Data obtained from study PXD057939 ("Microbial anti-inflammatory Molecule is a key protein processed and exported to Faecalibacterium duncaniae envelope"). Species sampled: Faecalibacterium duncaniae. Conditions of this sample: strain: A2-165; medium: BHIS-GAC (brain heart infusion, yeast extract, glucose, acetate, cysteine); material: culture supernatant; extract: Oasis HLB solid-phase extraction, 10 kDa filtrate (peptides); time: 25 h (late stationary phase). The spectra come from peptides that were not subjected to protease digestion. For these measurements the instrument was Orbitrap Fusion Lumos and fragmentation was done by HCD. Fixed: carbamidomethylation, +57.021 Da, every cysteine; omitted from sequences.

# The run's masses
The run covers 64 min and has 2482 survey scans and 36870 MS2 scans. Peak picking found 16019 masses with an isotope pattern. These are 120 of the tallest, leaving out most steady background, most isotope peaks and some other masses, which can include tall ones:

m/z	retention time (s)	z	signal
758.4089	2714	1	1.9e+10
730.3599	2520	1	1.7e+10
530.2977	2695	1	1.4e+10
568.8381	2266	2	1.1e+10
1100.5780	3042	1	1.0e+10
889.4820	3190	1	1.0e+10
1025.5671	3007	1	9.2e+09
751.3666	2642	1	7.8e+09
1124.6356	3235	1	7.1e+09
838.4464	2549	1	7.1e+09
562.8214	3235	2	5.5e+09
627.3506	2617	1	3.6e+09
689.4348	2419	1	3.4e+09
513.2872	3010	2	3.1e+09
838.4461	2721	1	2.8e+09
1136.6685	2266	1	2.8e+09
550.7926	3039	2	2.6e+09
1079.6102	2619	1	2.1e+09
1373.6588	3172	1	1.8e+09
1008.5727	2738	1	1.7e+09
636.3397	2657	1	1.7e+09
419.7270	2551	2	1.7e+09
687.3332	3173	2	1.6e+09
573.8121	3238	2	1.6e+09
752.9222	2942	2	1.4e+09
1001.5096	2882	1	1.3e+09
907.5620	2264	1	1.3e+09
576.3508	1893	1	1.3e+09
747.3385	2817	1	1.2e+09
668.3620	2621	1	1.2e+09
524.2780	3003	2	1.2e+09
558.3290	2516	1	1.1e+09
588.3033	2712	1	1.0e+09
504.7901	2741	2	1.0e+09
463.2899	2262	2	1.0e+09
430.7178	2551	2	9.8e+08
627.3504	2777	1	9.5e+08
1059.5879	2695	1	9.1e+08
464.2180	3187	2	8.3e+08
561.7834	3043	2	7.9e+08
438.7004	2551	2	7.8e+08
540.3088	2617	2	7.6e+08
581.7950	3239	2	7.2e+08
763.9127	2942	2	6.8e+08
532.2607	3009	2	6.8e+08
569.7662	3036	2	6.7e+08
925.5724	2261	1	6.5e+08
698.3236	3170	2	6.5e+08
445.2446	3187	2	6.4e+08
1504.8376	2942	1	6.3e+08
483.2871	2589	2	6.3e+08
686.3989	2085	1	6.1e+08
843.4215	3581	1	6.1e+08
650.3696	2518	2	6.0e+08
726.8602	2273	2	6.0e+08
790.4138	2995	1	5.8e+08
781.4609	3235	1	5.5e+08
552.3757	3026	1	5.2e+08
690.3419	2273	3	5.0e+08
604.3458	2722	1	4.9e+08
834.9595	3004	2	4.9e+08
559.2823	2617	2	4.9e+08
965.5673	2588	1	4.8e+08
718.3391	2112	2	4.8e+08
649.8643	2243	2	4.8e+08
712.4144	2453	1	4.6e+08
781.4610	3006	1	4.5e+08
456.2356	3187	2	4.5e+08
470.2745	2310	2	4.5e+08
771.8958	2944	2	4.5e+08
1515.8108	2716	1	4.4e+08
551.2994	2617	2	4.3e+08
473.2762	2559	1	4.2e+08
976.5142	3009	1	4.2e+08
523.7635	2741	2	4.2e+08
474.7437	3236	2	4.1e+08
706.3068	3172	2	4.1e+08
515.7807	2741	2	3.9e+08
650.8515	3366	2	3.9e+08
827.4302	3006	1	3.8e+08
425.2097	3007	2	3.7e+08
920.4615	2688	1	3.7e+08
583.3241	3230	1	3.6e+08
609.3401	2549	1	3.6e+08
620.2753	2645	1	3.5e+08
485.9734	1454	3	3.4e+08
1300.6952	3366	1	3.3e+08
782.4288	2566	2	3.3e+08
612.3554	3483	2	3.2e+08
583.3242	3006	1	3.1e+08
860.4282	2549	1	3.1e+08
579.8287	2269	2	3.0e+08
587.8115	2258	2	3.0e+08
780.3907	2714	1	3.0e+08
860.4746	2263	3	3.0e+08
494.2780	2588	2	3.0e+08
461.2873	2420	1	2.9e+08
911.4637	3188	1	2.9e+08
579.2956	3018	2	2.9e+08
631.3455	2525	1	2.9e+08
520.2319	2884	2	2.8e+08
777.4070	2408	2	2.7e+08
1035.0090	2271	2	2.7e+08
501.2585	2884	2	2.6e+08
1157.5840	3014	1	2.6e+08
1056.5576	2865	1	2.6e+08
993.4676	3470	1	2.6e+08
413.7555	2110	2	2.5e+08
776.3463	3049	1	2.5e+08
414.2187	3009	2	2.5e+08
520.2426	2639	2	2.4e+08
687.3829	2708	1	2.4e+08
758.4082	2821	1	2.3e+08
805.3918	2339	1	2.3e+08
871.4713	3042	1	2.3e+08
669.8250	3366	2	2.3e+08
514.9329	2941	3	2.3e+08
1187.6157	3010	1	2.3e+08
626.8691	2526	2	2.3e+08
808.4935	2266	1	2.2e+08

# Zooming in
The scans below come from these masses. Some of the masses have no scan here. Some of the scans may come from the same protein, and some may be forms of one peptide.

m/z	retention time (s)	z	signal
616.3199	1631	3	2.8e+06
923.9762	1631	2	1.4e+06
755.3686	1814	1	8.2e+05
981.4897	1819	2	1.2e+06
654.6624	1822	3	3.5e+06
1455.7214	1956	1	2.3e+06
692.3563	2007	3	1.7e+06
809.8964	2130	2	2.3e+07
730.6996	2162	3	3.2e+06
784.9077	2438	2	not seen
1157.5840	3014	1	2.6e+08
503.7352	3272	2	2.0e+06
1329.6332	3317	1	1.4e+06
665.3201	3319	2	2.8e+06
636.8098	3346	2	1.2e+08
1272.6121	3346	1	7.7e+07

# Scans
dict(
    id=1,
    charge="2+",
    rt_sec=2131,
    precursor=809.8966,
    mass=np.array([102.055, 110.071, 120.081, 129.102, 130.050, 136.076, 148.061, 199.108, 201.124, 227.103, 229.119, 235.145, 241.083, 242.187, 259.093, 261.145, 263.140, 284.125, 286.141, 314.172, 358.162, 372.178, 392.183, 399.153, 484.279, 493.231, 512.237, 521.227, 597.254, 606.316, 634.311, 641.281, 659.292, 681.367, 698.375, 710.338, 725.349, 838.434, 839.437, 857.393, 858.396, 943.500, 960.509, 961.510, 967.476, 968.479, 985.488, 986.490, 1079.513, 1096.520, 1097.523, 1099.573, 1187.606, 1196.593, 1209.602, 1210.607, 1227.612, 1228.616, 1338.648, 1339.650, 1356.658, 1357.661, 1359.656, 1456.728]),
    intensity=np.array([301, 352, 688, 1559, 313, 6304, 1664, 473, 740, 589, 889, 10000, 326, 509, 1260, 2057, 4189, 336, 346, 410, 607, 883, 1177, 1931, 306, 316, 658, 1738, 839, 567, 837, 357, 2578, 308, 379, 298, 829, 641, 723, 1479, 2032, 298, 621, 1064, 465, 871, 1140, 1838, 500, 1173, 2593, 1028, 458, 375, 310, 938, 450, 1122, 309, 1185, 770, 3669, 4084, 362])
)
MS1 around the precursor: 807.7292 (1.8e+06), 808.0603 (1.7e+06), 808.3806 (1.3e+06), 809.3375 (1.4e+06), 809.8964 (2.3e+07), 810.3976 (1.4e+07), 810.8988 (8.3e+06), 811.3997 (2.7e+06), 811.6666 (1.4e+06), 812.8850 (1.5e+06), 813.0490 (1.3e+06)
Proposed sequence: YVEELKPTPEGDLE - very strong, 99%
Protein: Beta-lactoglobulin (LGB, P02754, Bos taurus), a common contaminant
What each peak is: imm. E 102.055, y1-H2O+ 130.050, imm. Y 136.076, y1+ 148.061, int(PT) 199.108, int(VE-CO) 201.124, int(PE) 227.103, int(VE) 229.119, a2+ 235.145, int(EE-H2O) 241.083, int(LK) 242.187, int(EE) 259.093, y2+ 261.145, b2+ 263.140, int(PEG) 284.125, int(GDL) 286.141, y3-H2O+ 358.162, int(EEL) 372.178, b3+ 392.183, int(PEGD) 399.153, a4+ 493.231, int(PEGDL) 512.237, b4+ 521.227, int(PTPEGD) 597.254, a5+ 606.316, b5+ 634.311, y6-H2O+ 641.281, y6+ 659.292, y8+ 857.393, b8+ 960.509, y9-H2O+ 967.476, y9+ 985.488, y11-H2O+ 1209.602, y11+ 1227.612, y12-H2O+ 1338.648, y12+ 1356.658

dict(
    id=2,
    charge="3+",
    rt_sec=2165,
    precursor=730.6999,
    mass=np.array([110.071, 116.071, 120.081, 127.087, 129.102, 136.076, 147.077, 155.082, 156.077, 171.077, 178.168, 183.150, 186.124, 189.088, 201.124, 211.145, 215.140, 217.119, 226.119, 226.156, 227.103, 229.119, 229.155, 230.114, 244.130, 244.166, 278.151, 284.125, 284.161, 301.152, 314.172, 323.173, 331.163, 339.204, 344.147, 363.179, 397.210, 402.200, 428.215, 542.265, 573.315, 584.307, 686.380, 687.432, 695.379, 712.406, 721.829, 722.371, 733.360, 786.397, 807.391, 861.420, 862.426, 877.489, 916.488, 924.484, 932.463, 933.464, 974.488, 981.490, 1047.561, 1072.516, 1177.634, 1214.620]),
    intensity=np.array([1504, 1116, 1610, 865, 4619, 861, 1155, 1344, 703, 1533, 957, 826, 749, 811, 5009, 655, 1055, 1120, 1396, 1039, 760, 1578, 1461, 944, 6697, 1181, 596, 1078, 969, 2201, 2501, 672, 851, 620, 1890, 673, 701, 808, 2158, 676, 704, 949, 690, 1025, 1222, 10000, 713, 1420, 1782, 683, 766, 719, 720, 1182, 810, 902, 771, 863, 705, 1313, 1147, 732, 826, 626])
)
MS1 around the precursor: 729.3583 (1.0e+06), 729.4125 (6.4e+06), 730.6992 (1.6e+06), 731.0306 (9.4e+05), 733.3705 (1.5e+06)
Proposed sequence: DLDFKNPNSDKSKWLTGPQ - very strong, 99%
Protein: Enolase 1 (ENO1, P00924, Saccharomyces cerevisiae), a common contaminant
What each peak is: imm. F 120.081, y1+ 147.077, a2+ 201.124, y2-H2O+ 226.119, y2-NH3+ 227.103, b2+ 229.119, y2+ 244.130, y3-NH3+ 284.125, y3+ 301.152, int(SDK) 331.163, b3+ 344.147, y4+ 402.200, b6+ 733.360, y14++ 786.397, y8+ 916.488, y17++ 981.490

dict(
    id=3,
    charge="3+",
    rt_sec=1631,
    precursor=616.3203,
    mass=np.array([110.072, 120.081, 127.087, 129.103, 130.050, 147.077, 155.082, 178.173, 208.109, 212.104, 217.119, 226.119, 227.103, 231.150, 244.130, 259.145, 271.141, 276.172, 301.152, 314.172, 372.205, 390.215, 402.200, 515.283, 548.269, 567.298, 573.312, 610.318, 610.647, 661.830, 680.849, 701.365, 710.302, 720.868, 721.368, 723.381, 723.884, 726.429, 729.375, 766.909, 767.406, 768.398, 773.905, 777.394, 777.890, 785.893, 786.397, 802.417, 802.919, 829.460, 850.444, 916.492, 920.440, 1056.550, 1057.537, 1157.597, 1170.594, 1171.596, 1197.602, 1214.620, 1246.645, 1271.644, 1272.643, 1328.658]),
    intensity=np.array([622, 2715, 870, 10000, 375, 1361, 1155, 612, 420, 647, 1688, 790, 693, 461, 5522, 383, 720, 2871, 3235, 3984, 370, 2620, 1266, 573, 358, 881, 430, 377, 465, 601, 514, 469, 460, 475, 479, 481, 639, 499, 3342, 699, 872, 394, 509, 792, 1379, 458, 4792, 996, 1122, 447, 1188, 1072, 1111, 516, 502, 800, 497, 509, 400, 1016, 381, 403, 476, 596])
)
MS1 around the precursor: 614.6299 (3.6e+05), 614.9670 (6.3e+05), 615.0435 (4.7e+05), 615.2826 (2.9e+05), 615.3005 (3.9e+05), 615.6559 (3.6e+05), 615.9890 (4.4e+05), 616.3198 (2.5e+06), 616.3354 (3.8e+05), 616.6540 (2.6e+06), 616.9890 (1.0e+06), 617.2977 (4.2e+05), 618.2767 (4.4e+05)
Compared with scan 2, the neutral mass is about 343.14 Da lighter. The peaks in common include that scan's y1+, y2+, y3+, y4+, y8+ and y14++. Shifted by that mass: that scan's b6+ to 390.215 (b3+ here).
Proposed sequence: FKNPNSDKSKWLTGPQ - very strong, 99%
Protein: Enolase 1 (ENO1, P00924, Saccharomyces cerevisiae), a common contaminant
What each peak is: imm. F 120.081, int(GP-CO) 127.087, y1-NH3+ 130.050, y1+ 147.077, int(GP) 155.082, int(NP) 212.104, y2-H2O+ 226.119, y2-NH3+ 227.103, y2+ 244.130, b2-NH3+ 259.145, b2+ 276.172, y3+ 301.152, b3-H2O+ 372.205, b3+ 390.215, y4+ 402.200, y5+ 515.283, y15+++ 567.298, p-H2O+++ 610.318, p-NH3+++ 610.647, y12++ 680.849, y6+ 701.365, y13-NH3++ 720.868, y13-NH3++ isotope 721.368, b12++ 723.381, b12++ isotope 723.884, y13++ 729.375, b13++ 773.905, y14-H2O++ 777.394, y14-NH3++ 777.890, y14++ 786.397, b14++ 802.417, b14++ isotope 802.919, y7+ 829.460, y15++ 850.444, y8+ 916.492, y11+ 1246.645

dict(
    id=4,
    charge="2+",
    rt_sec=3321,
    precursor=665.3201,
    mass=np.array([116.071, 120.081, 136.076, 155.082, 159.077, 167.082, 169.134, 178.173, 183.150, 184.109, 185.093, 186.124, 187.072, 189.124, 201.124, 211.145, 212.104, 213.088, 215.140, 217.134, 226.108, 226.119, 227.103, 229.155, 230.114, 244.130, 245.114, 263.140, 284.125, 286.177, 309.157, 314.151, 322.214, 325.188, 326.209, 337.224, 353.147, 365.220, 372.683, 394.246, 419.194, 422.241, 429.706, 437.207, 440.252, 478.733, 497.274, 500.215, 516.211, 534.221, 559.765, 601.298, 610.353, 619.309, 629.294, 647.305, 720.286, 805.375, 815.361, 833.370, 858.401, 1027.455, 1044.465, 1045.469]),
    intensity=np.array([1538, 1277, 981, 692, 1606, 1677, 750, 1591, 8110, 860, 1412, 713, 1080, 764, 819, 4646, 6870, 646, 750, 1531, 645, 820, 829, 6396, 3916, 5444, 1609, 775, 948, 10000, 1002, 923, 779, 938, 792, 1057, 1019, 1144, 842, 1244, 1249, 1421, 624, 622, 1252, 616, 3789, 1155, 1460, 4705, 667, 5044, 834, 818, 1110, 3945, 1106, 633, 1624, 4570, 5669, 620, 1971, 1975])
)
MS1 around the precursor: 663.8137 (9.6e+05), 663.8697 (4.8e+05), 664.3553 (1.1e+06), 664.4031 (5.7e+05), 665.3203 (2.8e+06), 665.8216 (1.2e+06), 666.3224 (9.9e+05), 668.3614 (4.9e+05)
Proposed sequence: DAPSFSDIPNPIG - very strong, 99%
Protein: Alpha-S1-casein (CSN1S1, P02662, Bos taurus), a common contaminant
What each peak is: imm. F 120.081, a2+ 159.077, b2+ 187.072, y2+ 189.124, b3+ 284.125, y3+ 286.177, int(PNP) 309.157, int(IPN) 325.188, b4-H2O+ 353.147, int(PSFS) 419.194, int(IPNP) 422.241, y5+ 497.274, b5-H2O+ 500.215, int(PSFSD) 534.221, y6+ 610.353, int(PSFSDI) 647.305, b7+ 720.286, a8+ 805.375, b8-H2O+ 815.361, b8+ 833.370, b10+ 1044.465, b10+ isotope 1045.469

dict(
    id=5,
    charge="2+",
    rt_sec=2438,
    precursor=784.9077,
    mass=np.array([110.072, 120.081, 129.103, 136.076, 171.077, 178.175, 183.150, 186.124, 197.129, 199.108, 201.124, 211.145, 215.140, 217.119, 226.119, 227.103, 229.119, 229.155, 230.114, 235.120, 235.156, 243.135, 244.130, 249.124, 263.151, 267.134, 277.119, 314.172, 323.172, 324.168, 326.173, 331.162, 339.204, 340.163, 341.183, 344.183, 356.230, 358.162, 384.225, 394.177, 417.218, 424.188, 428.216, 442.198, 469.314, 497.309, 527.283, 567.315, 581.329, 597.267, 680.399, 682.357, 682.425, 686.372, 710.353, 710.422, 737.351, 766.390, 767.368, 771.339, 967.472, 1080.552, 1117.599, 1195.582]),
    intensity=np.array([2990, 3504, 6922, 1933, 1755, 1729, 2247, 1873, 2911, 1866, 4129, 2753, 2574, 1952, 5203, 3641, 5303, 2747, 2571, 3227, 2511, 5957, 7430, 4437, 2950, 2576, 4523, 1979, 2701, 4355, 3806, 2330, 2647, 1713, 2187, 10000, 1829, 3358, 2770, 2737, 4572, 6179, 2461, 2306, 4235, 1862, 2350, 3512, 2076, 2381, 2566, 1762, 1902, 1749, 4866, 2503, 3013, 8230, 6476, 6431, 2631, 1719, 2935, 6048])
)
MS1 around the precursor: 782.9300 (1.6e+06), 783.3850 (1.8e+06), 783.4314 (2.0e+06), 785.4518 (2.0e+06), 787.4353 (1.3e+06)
Proposed sequence: VEELKPTPEGDLEI - strong, 90%
Protein: Beta-lactoglobulin (LGB, P02754, Bos taurus), a common contaminant
What each peak is: a2+ 201.124, b2+ 229.119, y2-H2O+ 243.135, b3+ 358.162, b5-H2O+ 581.329, b13-H2O++ 710.353, b10+ 1080.552, b11+ 1195.582

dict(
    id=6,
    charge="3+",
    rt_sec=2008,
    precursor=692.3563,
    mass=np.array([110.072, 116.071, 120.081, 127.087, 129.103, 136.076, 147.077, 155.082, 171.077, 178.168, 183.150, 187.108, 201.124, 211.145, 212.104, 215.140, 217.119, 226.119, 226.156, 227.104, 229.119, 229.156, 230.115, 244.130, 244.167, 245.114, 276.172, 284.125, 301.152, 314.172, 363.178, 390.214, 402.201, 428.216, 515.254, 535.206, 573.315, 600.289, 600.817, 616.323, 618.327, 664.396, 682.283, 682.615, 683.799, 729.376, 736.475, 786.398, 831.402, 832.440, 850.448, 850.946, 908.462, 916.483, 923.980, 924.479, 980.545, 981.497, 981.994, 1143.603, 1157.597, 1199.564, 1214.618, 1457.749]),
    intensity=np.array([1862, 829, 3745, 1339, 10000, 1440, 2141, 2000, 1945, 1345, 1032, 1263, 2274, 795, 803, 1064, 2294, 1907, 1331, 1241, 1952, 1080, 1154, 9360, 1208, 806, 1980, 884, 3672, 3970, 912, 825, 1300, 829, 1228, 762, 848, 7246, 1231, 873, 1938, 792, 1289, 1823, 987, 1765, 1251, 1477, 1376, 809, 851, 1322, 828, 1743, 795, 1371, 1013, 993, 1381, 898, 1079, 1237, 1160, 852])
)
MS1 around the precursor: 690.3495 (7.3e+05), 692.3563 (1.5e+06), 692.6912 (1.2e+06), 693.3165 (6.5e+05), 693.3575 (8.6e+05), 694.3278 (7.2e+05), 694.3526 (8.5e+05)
Relative to scan 2, this peptide measures about 115.03 Da lighter. The peaks in common include that scan's y1+, y2+, y3+, y4+, y14++ and y17++. Moved by the same mass: scan 2's b3+ to 229.119 (b2+ here), b6+ to 618.327 (b5+ here).
Proposed sequence: LDFKNPNSDKSKWLTGPQ - very strong, 99%
Protein: Enolase 1 (ENO1, P00924, Saccharomyces cerevisiae), a common contaminant
What each peak is: imm. F 120.081, y1+ 147.077, a2+ 201.124, y2-H2O+ 226.119, y2-NH3+ 227.104, b2+ 229.119, y2+ 244.130, y3-NH3+ 284.125, y3+ 301.152, int(FKN) 390.214, y4+ 402.201, y16+++ 616.323, b5+ 618.327, y13++ 729.376, y14++ 786.398, y15++ 850.448, y15++ isotope 850.946, y16++ 923.980, y16++ isotope 924.479, y17++ 981.497, y17++ isotope 981.994, y13+ 1457.749

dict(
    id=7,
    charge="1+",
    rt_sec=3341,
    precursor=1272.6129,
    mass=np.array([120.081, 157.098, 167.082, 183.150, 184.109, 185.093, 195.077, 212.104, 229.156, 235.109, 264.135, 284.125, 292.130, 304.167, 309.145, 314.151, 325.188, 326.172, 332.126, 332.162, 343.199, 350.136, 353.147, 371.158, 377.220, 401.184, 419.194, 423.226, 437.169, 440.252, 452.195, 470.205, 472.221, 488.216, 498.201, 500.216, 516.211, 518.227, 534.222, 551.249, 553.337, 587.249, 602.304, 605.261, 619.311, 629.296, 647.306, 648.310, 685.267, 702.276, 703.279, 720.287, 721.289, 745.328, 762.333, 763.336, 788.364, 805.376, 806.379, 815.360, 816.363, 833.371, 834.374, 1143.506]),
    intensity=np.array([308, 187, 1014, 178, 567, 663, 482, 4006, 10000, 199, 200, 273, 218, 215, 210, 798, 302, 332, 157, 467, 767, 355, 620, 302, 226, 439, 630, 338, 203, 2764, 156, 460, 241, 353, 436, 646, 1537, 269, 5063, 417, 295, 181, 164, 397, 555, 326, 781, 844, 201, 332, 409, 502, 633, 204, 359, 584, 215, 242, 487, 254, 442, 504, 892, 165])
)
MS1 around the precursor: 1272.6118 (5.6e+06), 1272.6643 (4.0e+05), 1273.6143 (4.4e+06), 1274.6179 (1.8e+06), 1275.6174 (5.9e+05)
Compared with scan 4, this peptide measures about 57.02 Da lighter. The peaks in common include that scan's b3+, b7+ and b8+. Shifted by that mass: scan 4's y3+ to 229.156 (y2+ here), y5+ to 440.252 (y4+ here), y6+ to 553.337 (y5+ here).
Proposed sequence: DAPSFSDIPNPI - very strong, 99%
Protein: Alpha-S1-casein (CSN1S1, P02662, Bos taurus), a common contaminant
What each peak is: imm. F 120.081, y2+ 229.156, b3+ 284.125, int(PSF-H2O) 314.151, y3-H2O+ 325.188, int(DIP) 326.172, int(FSD-H2O) 332.126, int(PSF) 332.162, y3+ 343.199, int(FSD) 350.136, b4+ 371.158, int(PSFS) 419.194, int(SFSD) 437.169, y4+ 440.252, b5+ 518.227, int(PSFSD) 534.222, y5+ 553.337, b6-H2O+ 587.249, b6+ 605.261, int(PSFSDI) 647.306, b7-H2O+ 702.276, b7+ 720.287, a8+ 805.376, b8-H2O+ 815.360, b8+ 833.371

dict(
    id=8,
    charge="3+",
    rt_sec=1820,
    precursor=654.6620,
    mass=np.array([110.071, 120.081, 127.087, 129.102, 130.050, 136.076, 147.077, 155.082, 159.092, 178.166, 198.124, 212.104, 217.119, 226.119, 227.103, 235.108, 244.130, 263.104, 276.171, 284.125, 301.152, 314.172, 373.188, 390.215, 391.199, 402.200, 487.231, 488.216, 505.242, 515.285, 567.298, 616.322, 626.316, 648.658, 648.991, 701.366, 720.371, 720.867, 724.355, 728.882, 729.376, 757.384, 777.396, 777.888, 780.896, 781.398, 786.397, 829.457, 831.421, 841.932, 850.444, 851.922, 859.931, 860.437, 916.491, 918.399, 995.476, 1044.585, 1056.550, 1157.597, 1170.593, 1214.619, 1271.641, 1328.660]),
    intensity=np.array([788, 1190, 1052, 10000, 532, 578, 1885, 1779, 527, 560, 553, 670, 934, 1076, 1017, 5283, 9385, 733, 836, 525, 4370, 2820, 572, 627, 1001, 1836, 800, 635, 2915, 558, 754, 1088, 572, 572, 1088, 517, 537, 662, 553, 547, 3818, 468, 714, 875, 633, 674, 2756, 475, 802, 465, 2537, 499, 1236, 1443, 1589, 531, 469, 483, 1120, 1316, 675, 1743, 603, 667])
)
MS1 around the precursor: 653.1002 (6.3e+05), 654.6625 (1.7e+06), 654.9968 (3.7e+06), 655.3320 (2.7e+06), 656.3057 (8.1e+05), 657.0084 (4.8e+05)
Compared with scan 6, the neutral mass is about 113.08 Da lighter. Recurring here: that scan's y1+, y2+, y3+, y4+, y13++, y14++, y15++ and y16+++. Shifted by that mass: that scan's b5+ to 505.242 (b4+ here).
Proposed sequence: DFKNPNSDKSKWLTGPQ - very strong, 99%
Protein: Enolase 1 (ENO1, P00924, Saccharomyces cerevisiae), a common contaminant
What each peak is: imm. F 120.081, int(GP-CO) 127.087, y1-NH3+ 130.050, y1+ 147.077, int(GP) 155.082, imm. W 159.092, int(NP) 212.104, y2-H2O+ 226.119, y2-NH3+ 227.103, a2+ 235.108, y2+ 244.130, b2+ 263.104, int(FK) 276.171, y3-NH3+ 284.125, y3+ 301.152, b3-H2O+ 373.188, int(FKN) 390.215, b3+ 391.199, y4+ 402.200, b4-H2O+ 487.231, b4-NH3+ 488.216, b4+ 505.242, y5+ 515.285, y15+++ 567.298, y16+++ 616.322, p-H2O+++ 648.658, p-NH3+++ 648.991, y6+ 701.366, y13-H2O++ 720.371, y13-NH3++ 720.867, b12++ 724.355, y13++ 729.376, y14-H2O++ 777.396, y14-NH3++ 777.888, b13++ 780.896, b13++ isotope 781.398, y14++ 786.397, y7+ 829.457, b14++ 831.421, y15-NH3++ 841.932, y15++ 850.444, b15++ 859.931, b15++ isotope 860.437, y8+ 916.491, b8+ 918.399, y9+ 1044.585

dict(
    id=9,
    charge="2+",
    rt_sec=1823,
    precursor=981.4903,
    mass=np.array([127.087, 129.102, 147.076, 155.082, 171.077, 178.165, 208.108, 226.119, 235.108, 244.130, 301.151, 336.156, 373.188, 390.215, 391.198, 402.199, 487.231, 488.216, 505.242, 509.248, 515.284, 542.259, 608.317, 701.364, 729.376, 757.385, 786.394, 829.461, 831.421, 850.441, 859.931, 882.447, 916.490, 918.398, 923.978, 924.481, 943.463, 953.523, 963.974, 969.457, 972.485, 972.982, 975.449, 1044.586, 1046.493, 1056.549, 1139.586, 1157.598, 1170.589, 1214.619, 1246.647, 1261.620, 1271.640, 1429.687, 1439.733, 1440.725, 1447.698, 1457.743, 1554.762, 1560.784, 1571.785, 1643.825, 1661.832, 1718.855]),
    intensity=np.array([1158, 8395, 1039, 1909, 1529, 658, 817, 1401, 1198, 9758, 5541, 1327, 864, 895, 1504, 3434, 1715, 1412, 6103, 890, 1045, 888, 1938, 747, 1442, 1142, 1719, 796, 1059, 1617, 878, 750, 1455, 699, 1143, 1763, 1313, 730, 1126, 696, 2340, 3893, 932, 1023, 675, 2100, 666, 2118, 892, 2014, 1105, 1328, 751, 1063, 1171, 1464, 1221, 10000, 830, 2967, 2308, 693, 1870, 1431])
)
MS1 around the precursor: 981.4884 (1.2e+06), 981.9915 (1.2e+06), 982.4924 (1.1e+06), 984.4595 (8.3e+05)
Same neutral mass as scan 8, at another charge and at about the same time. The peaks in common include scan 8's y5+, y6+, y7+, y8+, y9+, y13++, y14++ and y15++.
Proposed sequence: DFKNPNSDKSKWLTGPQ - very strong, 99%
Protein: Enolase 1 (ENO1, P00924, Saccharomyces cerevisiae), a common contaminant
What each peak is: int(GP-CO) 127.087, y1+ 147.076, int(GP) 155.082, y2-H2O+ 226.119, a2+ 235.108, y2+ 244.130, y3+ 301.151, b3-H2O+ 373.188, int(FKN) 390.215, b3+ 391.198, y4+ 402.199, b4-H2O+ 487.231, b4-NH3+ 488.216, b4+ 505.242, y5+ 515.284, int(PNSDK) 542.259, y6+ 701.364, y13++ 729.376, y14++ 786.394, y7+ 829.461, b14++ 831.421, y15++ 850.441, b15++ 859.931, y8+ 916.490, b8+ 918.398, y16++ 923.978, y16++ isotope 924.481, p-H2O++ 972.485, p-NH3++ 972.982, y9+ 1044.586, b9+ 1046.493, y11+ 1246.647, b11+ 1261.620, b12-H2O+ 1429.687, y13-H2O+ 1439.733, y13-NH3+ 1440.725, b12+ 1447.698, y13+ 1457.743, y14-NH3+ 1554.762, b13+ 1560.784, y14+ 1571.785, b14-H2O+ 1643.825, b14+ 1661.832, b15+ 1718.855

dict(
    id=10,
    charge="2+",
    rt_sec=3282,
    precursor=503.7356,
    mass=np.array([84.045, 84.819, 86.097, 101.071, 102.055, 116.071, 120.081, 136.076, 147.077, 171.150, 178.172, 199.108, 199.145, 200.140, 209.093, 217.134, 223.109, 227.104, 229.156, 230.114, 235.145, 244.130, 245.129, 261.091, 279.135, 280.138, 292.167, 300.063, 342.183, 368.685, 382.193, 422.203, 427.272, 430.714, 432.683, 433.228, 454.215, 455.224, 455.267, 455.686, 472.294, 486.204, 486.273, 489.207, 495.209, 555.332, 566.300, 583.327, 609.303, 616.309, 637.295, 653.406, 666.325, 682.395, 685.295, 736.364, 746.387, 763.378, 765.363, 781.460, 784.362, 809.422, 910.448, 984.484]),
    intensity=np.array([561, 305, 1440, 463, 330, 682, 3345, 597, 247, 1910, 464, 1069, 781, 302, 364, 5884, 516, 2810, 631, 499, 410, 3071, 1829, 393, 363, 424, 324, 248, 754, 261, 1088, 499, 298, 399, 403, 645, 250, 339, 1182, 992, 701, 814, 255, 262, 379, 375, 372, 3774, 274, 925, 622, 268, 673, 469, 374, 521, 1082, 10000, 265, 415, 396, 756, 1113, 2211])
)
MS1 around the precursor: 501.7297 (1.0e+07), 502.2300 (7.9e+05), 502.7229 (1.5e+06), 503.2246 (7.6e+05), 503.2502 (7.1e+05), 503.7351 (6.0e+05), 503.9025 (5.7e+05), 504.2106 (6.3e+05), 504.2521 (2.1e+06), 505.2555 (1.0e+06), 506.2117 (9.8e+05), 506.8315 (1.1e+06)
Proposed sequence: unassigned

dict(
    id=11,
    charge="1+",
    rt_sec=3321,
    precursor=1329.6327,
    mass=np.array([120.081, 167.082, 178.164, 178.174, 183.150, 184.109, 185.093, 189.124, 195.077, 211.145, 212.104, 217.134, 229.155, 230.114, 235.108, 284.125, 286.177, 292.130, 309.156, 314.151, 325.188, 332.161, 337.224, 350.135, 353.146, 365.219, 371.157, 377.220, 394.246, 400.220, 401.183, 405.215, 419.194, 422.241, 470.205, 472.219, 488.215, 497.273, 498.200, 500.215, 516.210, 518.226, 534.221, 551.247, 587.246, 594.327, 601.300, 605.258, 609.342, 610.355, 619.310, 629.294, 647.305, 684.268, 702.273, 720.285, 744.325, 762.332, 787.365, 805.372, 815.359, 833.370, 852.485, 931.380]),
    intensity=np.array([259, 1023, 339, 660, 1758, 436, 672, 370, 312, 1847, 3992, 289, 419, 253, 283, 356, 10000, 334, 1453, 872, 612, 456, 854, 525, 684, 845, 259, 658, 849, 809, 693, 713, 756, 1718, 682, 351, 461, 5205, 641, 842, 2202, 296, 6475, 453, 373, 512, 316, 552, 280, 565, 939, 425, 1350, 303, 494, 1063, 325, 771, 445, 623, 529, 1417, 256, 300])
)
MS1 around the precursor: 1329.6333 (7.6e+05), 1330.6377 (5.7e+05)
Same neutral mass as scan 4, in a different charge state and at about the same time. The peaks in common include that scan's b3+, b7+, b8+, y2+, y3+, y5+ and y6+.
Proposed sequence: DAPSFSDIPNPIG - very strong, 99%
Protein: Alpha-S1-casein (CSN1S1, P02662, Bos taurus), a common contaminant
What each peak is: imm. F 120.081, y2+ 189.124, b3+ 284.125, y3+ 286.177, int(PNP) 309.156, int(PSF-H2O) 314.151, int(IPN) 325.188, int(PSF) 332.161, int(FSD) 350.135, b4+ 371.157, y4+ 400.220, int(PSFS) 419.194, int(IPNP) 422.241, y5+ 497.273, b5+ 518.226, int(PSFSD) 534.221, b6-H2O+ 587.246, b6+ 605.258, y6+ 610.355, int(PSFSDI) 647.305, b7-H2O+ 702.273, b7+ 720.285, a8+ 805.372, b8-H2O+ 815.359, b8+ 833.370

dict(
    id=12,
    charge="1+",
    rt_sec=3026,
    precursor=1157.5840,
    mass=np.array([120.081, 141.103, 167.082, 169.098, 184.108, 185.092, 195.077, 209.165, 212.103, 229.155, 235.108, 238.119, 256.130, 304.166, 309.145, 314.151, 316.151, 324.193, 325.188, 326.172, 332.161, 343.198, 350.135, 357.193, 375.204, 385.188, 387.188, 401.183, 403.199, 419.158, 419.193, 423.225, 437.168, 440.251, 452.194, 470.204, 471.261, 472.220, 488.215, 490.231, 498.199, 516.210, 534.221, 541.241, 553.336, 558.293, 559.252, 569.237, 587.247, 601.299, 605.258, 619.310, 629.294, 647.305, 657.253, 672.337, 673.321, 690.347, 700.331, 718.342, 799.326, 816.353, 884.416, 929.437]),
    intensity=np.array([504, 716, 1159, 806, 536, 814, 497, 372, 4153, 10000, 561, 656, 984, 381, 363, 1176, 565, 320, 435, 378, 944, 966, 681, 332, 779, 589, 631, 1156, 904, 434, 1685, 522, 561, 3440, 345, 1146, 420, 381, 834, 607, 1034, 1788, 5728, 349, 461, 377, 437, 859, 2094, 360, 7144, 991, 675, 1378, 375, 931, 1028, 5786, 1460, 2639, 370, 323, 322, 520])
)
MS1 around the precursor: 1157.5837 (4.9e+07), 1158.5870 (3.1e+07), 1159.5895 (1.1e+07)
Relative to scan 7, the neutral mass is about 115.03 Da lighter. The peaks in common include that scan's y2+, y3+, y4+ and y5+. Moved by the same mass: scan 7's b3+ to 169.098 (b2+ here), b4+ to 256.130 (b3+ here), b5+ to 403.199 (b4+ here), b6+ to 490.231 (b5+ here), b7+ to 605.258 (b6+ here).
Proposed sequence: APSFSDIPNPI - very strong, 99%
Protein: Alpha-S1-casein (CSN1S1, P02662, Bos taurus), a common contaminant
What each peak is: imm. F 120.081, a2+ 141.103, int(PS-H2O) 167.082, b2+ 169.098, int(PN-CO) 184.108, int(PS) 185.092, int(PN) 212.103, y2+ 229.155, int(SF) 235.108, b3+ 256.130, int(PSF-H2O) 314.151, int(SDI) 316.151, y3-H2O+ 325.188, int(DIP) 326.172, int(PSF) 332.161, y3+ 343.198, int(FSD) 350.135, a4+ 375.204, b4+ 403.199, int(PSFS) 419.193, int(SFSD) 437.168, y4+ 440.251, b5-H2O+ 472.220, b5+ 490.231, int(PSFSD) 534.221, y5+ 553.336, b6-H2O+ 587.247, b6+ 605.258, int(PSFSDI) 647.305, a7+ 690.347, b7-H2O+ 700.331, b7+ 718.342, b9+ 929.437

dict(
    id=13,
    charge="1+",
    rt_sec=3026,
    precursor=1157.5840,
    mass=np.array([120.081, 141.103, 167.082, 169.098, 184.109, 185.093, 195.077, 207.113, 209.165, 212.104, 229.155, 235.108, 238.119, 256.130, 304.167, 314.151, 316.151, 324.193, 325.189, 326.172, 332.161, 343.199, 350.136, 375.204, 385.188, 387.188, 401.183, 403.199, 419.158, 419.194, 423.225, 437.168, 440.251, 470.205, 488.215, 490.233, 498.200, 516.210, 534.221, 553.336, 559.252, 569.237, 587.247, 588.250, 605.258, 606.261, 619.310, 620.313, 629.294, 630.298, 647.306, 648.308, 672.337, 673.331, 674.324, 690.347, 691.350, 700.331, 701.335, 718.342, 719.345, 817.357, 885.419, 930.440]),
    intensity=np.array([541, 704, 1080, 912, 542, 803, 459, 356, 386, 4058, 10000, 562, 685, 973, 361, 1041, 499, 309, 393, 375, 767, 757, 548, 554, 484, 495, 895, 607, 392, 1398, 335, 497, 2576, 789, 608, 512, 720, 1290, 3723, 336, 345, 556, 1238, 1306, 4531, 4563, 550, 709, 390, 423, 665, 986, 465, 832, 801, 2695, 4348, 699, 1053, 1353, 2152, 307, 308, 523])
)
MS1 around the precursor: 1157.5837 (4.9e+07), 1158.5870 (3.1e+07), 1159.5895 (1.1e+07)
The same precursor as scan 12 and at about the same time. Shared peaks include scan 12's b4+, b5+, b6+, b7+, y2+, y3+, y4+ and y5+.
Proposed sequence: APSFSDIPNPI - very strong, 99%
Protein: Alpha-S1-casein (CSN1S1, P02662, Bos taurus), a common contaminant
What each peak is: imm. F 120.081, a2+ 141.103, b2+ 169.098, y2+ 229.155, b3+ 256.130, int(PSF-H2O) 314.151, int(SDI) 316.151, y3-H2O+ 325.189, int(DIP) 326.172, int(PSF) 332.161, y3+ 343.199, int(FSD) 350.136, a4+ 375.204, b4+ 403.199, int(PSFS) 419.194, int(SFSD) 437.168, y4+ 440.251, b5+ 490.233, int(PSFSD) 534.221, y5+ 553.336, b6-H2O+ 587.247, b6+ 605.258, int(PSFSDI) 647.306, a7+ 690.347, b7-H2O+ 700.331, b7+ 718.342

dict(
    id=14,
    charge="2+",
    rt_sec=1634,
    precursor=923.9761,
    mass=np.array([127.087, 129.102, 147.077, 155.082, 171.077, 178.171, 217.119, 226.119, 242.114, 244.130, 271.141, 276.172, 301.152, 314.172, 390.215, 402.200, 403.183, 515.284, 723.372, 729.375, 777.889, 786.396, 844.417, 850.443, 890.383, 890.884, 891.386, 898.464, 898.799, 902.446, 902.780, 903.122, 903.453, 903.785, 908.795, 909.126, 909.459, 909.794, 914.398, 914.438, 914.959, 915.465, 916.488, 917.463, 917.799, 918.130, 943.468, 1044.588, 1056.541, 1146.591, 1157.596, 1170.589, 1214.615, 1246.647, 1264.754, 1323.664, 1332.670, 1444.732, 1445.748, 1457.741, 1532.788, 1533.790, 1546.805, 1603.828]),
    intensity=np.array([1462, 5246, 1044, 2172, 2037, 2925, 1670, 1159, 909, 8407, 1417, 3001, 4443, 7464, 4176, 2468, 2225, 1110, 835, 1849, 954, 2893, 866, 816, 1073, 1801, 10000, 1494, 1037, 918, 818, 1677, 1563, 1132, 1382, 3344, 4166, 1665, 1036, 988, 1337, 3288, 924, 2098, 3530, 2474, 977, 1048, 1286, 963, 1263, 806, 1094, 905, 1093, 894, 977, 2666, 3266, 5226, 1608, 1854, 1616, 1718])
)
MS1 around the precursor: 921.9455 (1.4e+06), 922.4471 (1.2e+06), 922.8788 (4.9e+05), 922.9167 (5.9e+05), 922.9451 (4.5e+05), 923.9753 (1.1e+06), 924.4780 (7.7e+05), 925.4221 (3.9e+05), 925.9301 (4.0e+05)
The same neutral mass as scan 3, at another charge and at about the same time. Shared peaks include scan 3's y3+, y4+, y5+, y8+, y11+, y13++, y14++ and y15++.
Proposed sequence: FKNPNSDKSKWLTGPQ - very strong, 99%
Protein: Enolase 1 (ENO1, P00924, Saccharomyces cerevisiae), a common contaminant
What each peak is: int(GP-CO) 127.087, y1+ 147.077, int(GP) 155.082, y2-H2O+ 226.119, y2+ 244.130, b2+ 276.172, y3+ 301.152, b3+ 390.215, y4+ 402.200, y5+ 515.284, y13++ 729.375, y14-NH3++ 777.889, y14++ 786.396, y15++ 850.443, b8-NH3+ 914.438, p-NH3++ 915.465, y8+ 916.488, y9+ 1044.588, b10+ 1146.591, y11+ 1246.647, b11+ 1332.670, b12+ 1445.748, y13+ 1457.741, b13+ 1546.805, b14+ 1603.828

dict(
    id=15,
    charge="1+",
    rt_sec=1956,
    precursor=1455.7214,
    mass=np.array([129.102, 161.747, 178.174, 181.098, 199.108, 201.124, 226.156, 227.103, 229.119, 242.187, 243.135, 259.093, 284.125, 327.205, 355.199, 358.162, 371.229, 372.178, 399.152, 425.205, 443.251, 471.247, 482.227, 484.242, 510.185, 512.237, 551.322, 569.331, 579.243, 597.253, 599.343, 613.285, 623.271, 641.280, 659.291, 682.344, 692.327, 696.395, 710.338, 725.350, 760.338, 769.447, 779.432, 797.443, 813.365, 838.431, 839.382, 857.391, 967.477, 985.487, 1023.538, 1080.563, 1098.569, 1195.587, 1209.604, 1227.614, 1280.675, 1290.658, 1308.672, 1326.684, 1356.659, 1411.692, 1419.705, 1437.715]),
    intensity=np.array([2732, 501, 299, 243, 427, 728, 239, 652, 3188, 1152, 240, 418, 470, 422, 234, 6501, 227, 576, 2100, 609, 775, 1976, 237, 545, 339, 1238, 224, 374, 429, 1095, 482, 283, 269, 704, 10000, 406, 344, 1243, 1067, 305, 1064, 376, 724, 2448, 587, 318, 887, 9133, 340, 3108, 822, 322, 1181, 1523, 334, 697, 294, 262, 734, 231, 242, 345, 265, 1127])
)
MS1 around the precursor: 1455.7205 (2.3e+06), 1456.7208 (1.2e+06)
Against scan 5, this peptide measures about 113.09 Da lighter. Shared peaks include scan 5's b2+, b3+, b10+ and b11+.
Proposed sequence: VEELKPTPEGDLE - very strong, 99%
Protein: Beta-lactoglobulin (LGB, P02754, Bos taurus), a common contaminant
What each peak is: int(PT-H2O) 181.098, int(PT) 199.108, a2+ 201.124, int(KP) 226.156, int(PE) 227.103, b2+ 229.119, int(LK) 242.187, y2-H2O+ 243.135, int(EE) 259.093, int(PEG) 284.125, int(KPT) 327.205, b3+ 358.162, int(ELK) 371.229, int(EEL) 372.178, int(PEGD) 399.152, int(PTPE) 425.205, a4+ 443.251, b4+ 471.247, int(PTPEG) 482.227, int(PEGDL) 512.237, int(PTPEGD) 597.253, b5+ 599.343, y6-H2O+ 641.280, y6+ 659.291, b6+ 696.395, y7+ 760.338, a7+ 769.447, b7-H2O+ 779.432, b7+ 797.443, y8-H2O+ 839.382, y8+ 857.391, y9-H2O+ 967.477, y9+ 985.487, b9+ 1023.538, b10+ 1080.563, y10+ 1098.569, b11+ 1195.587, y11-H2O+ 1209.604, y11+ 1227.614, a12+ 1280.675, b12-H2O+ 1290.658, b12+ 1308.672, y12+ 1356.659, p-H2O+ 1437.715

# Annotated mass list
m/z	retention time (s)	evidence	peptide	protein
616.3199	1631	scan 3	FKNPNSDKSKWLTGPQ	ENO1 of Saccharomyces cerevisiae, a contaminant
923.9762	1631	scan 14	FKNPNSDKSKWLTGPQ	ENO1 of Saccharomyces cerevisiae, a contaminant
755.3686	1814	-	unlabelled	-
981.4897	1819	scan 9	DFKNPNSDKSKWLTGPQ	ENO1 of Saccharomyces cerevisiae, a contaminant
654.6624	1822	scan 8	DFKNPNSDKSKWLTGPQ	ENO1 of Saccharomyces cerevisiae, a contaminant
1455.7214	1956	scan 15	VEELKPTPEGDLE	LGB of Bos taurus, a contaminant
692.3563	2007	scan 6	LDFKNPNSDKSKWLTGPQ	ENO1 of Saccharomyces cerevisiae, a contaminant
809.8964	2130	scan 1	YVEELKPTPEGDLE	LGB of Bos taurus, a contaminant
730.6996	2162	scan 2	DLDFKNPNSDKSKWLTGPQ	ENO1 of Saccharomyces cerevisiae, a contaminant
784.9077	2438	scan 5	VEELKPTPEGDLEI	LGB of Bos taurus, a contaminant
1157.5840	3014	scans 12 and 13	APSFSDIPNPI	CSN1S1 of Bos taurus, a contaminant
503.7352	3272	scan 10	unlabelled	-
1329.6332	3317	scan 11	DAPSFSDIPNPIG	CSN1S1 of Bos taurus, a contaminant
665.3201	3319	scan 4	DAPSFSDIPNPIG	CSN1S1 of Bos taurus, a contaminant
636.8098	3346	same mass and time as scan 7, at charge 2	DAPSFSDIPNPI	CSN1S1 of Bos taurus, a contaminant
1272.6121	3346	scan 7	DAPSFSDIPNPI	CSN1S1 of Bos taurus, a contaminant

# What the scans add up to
- Scans 1, 5 and 15: 3 peptides of Beta-lactoglobulin (LGB, P02754, Bos taurus), a common contaminant. These scans cover residues 58-72 of its 178 residues.
- Scans 2, 3, 6, 8, 9 and 14: 4 peptides of Enolase 1 (ENO1, P00924, Saccharomyces cerevisiae), a common contaminant. These scans cover residues 260-278 of its 437 residues.
- Scans 4, 7, 11, 12 and 13: 3 peptides of Alpha-S1-casein (CSN1S1, P02662, Bos taurus), a common contaminant. These scans cover residues 190-202 of its 214 residues.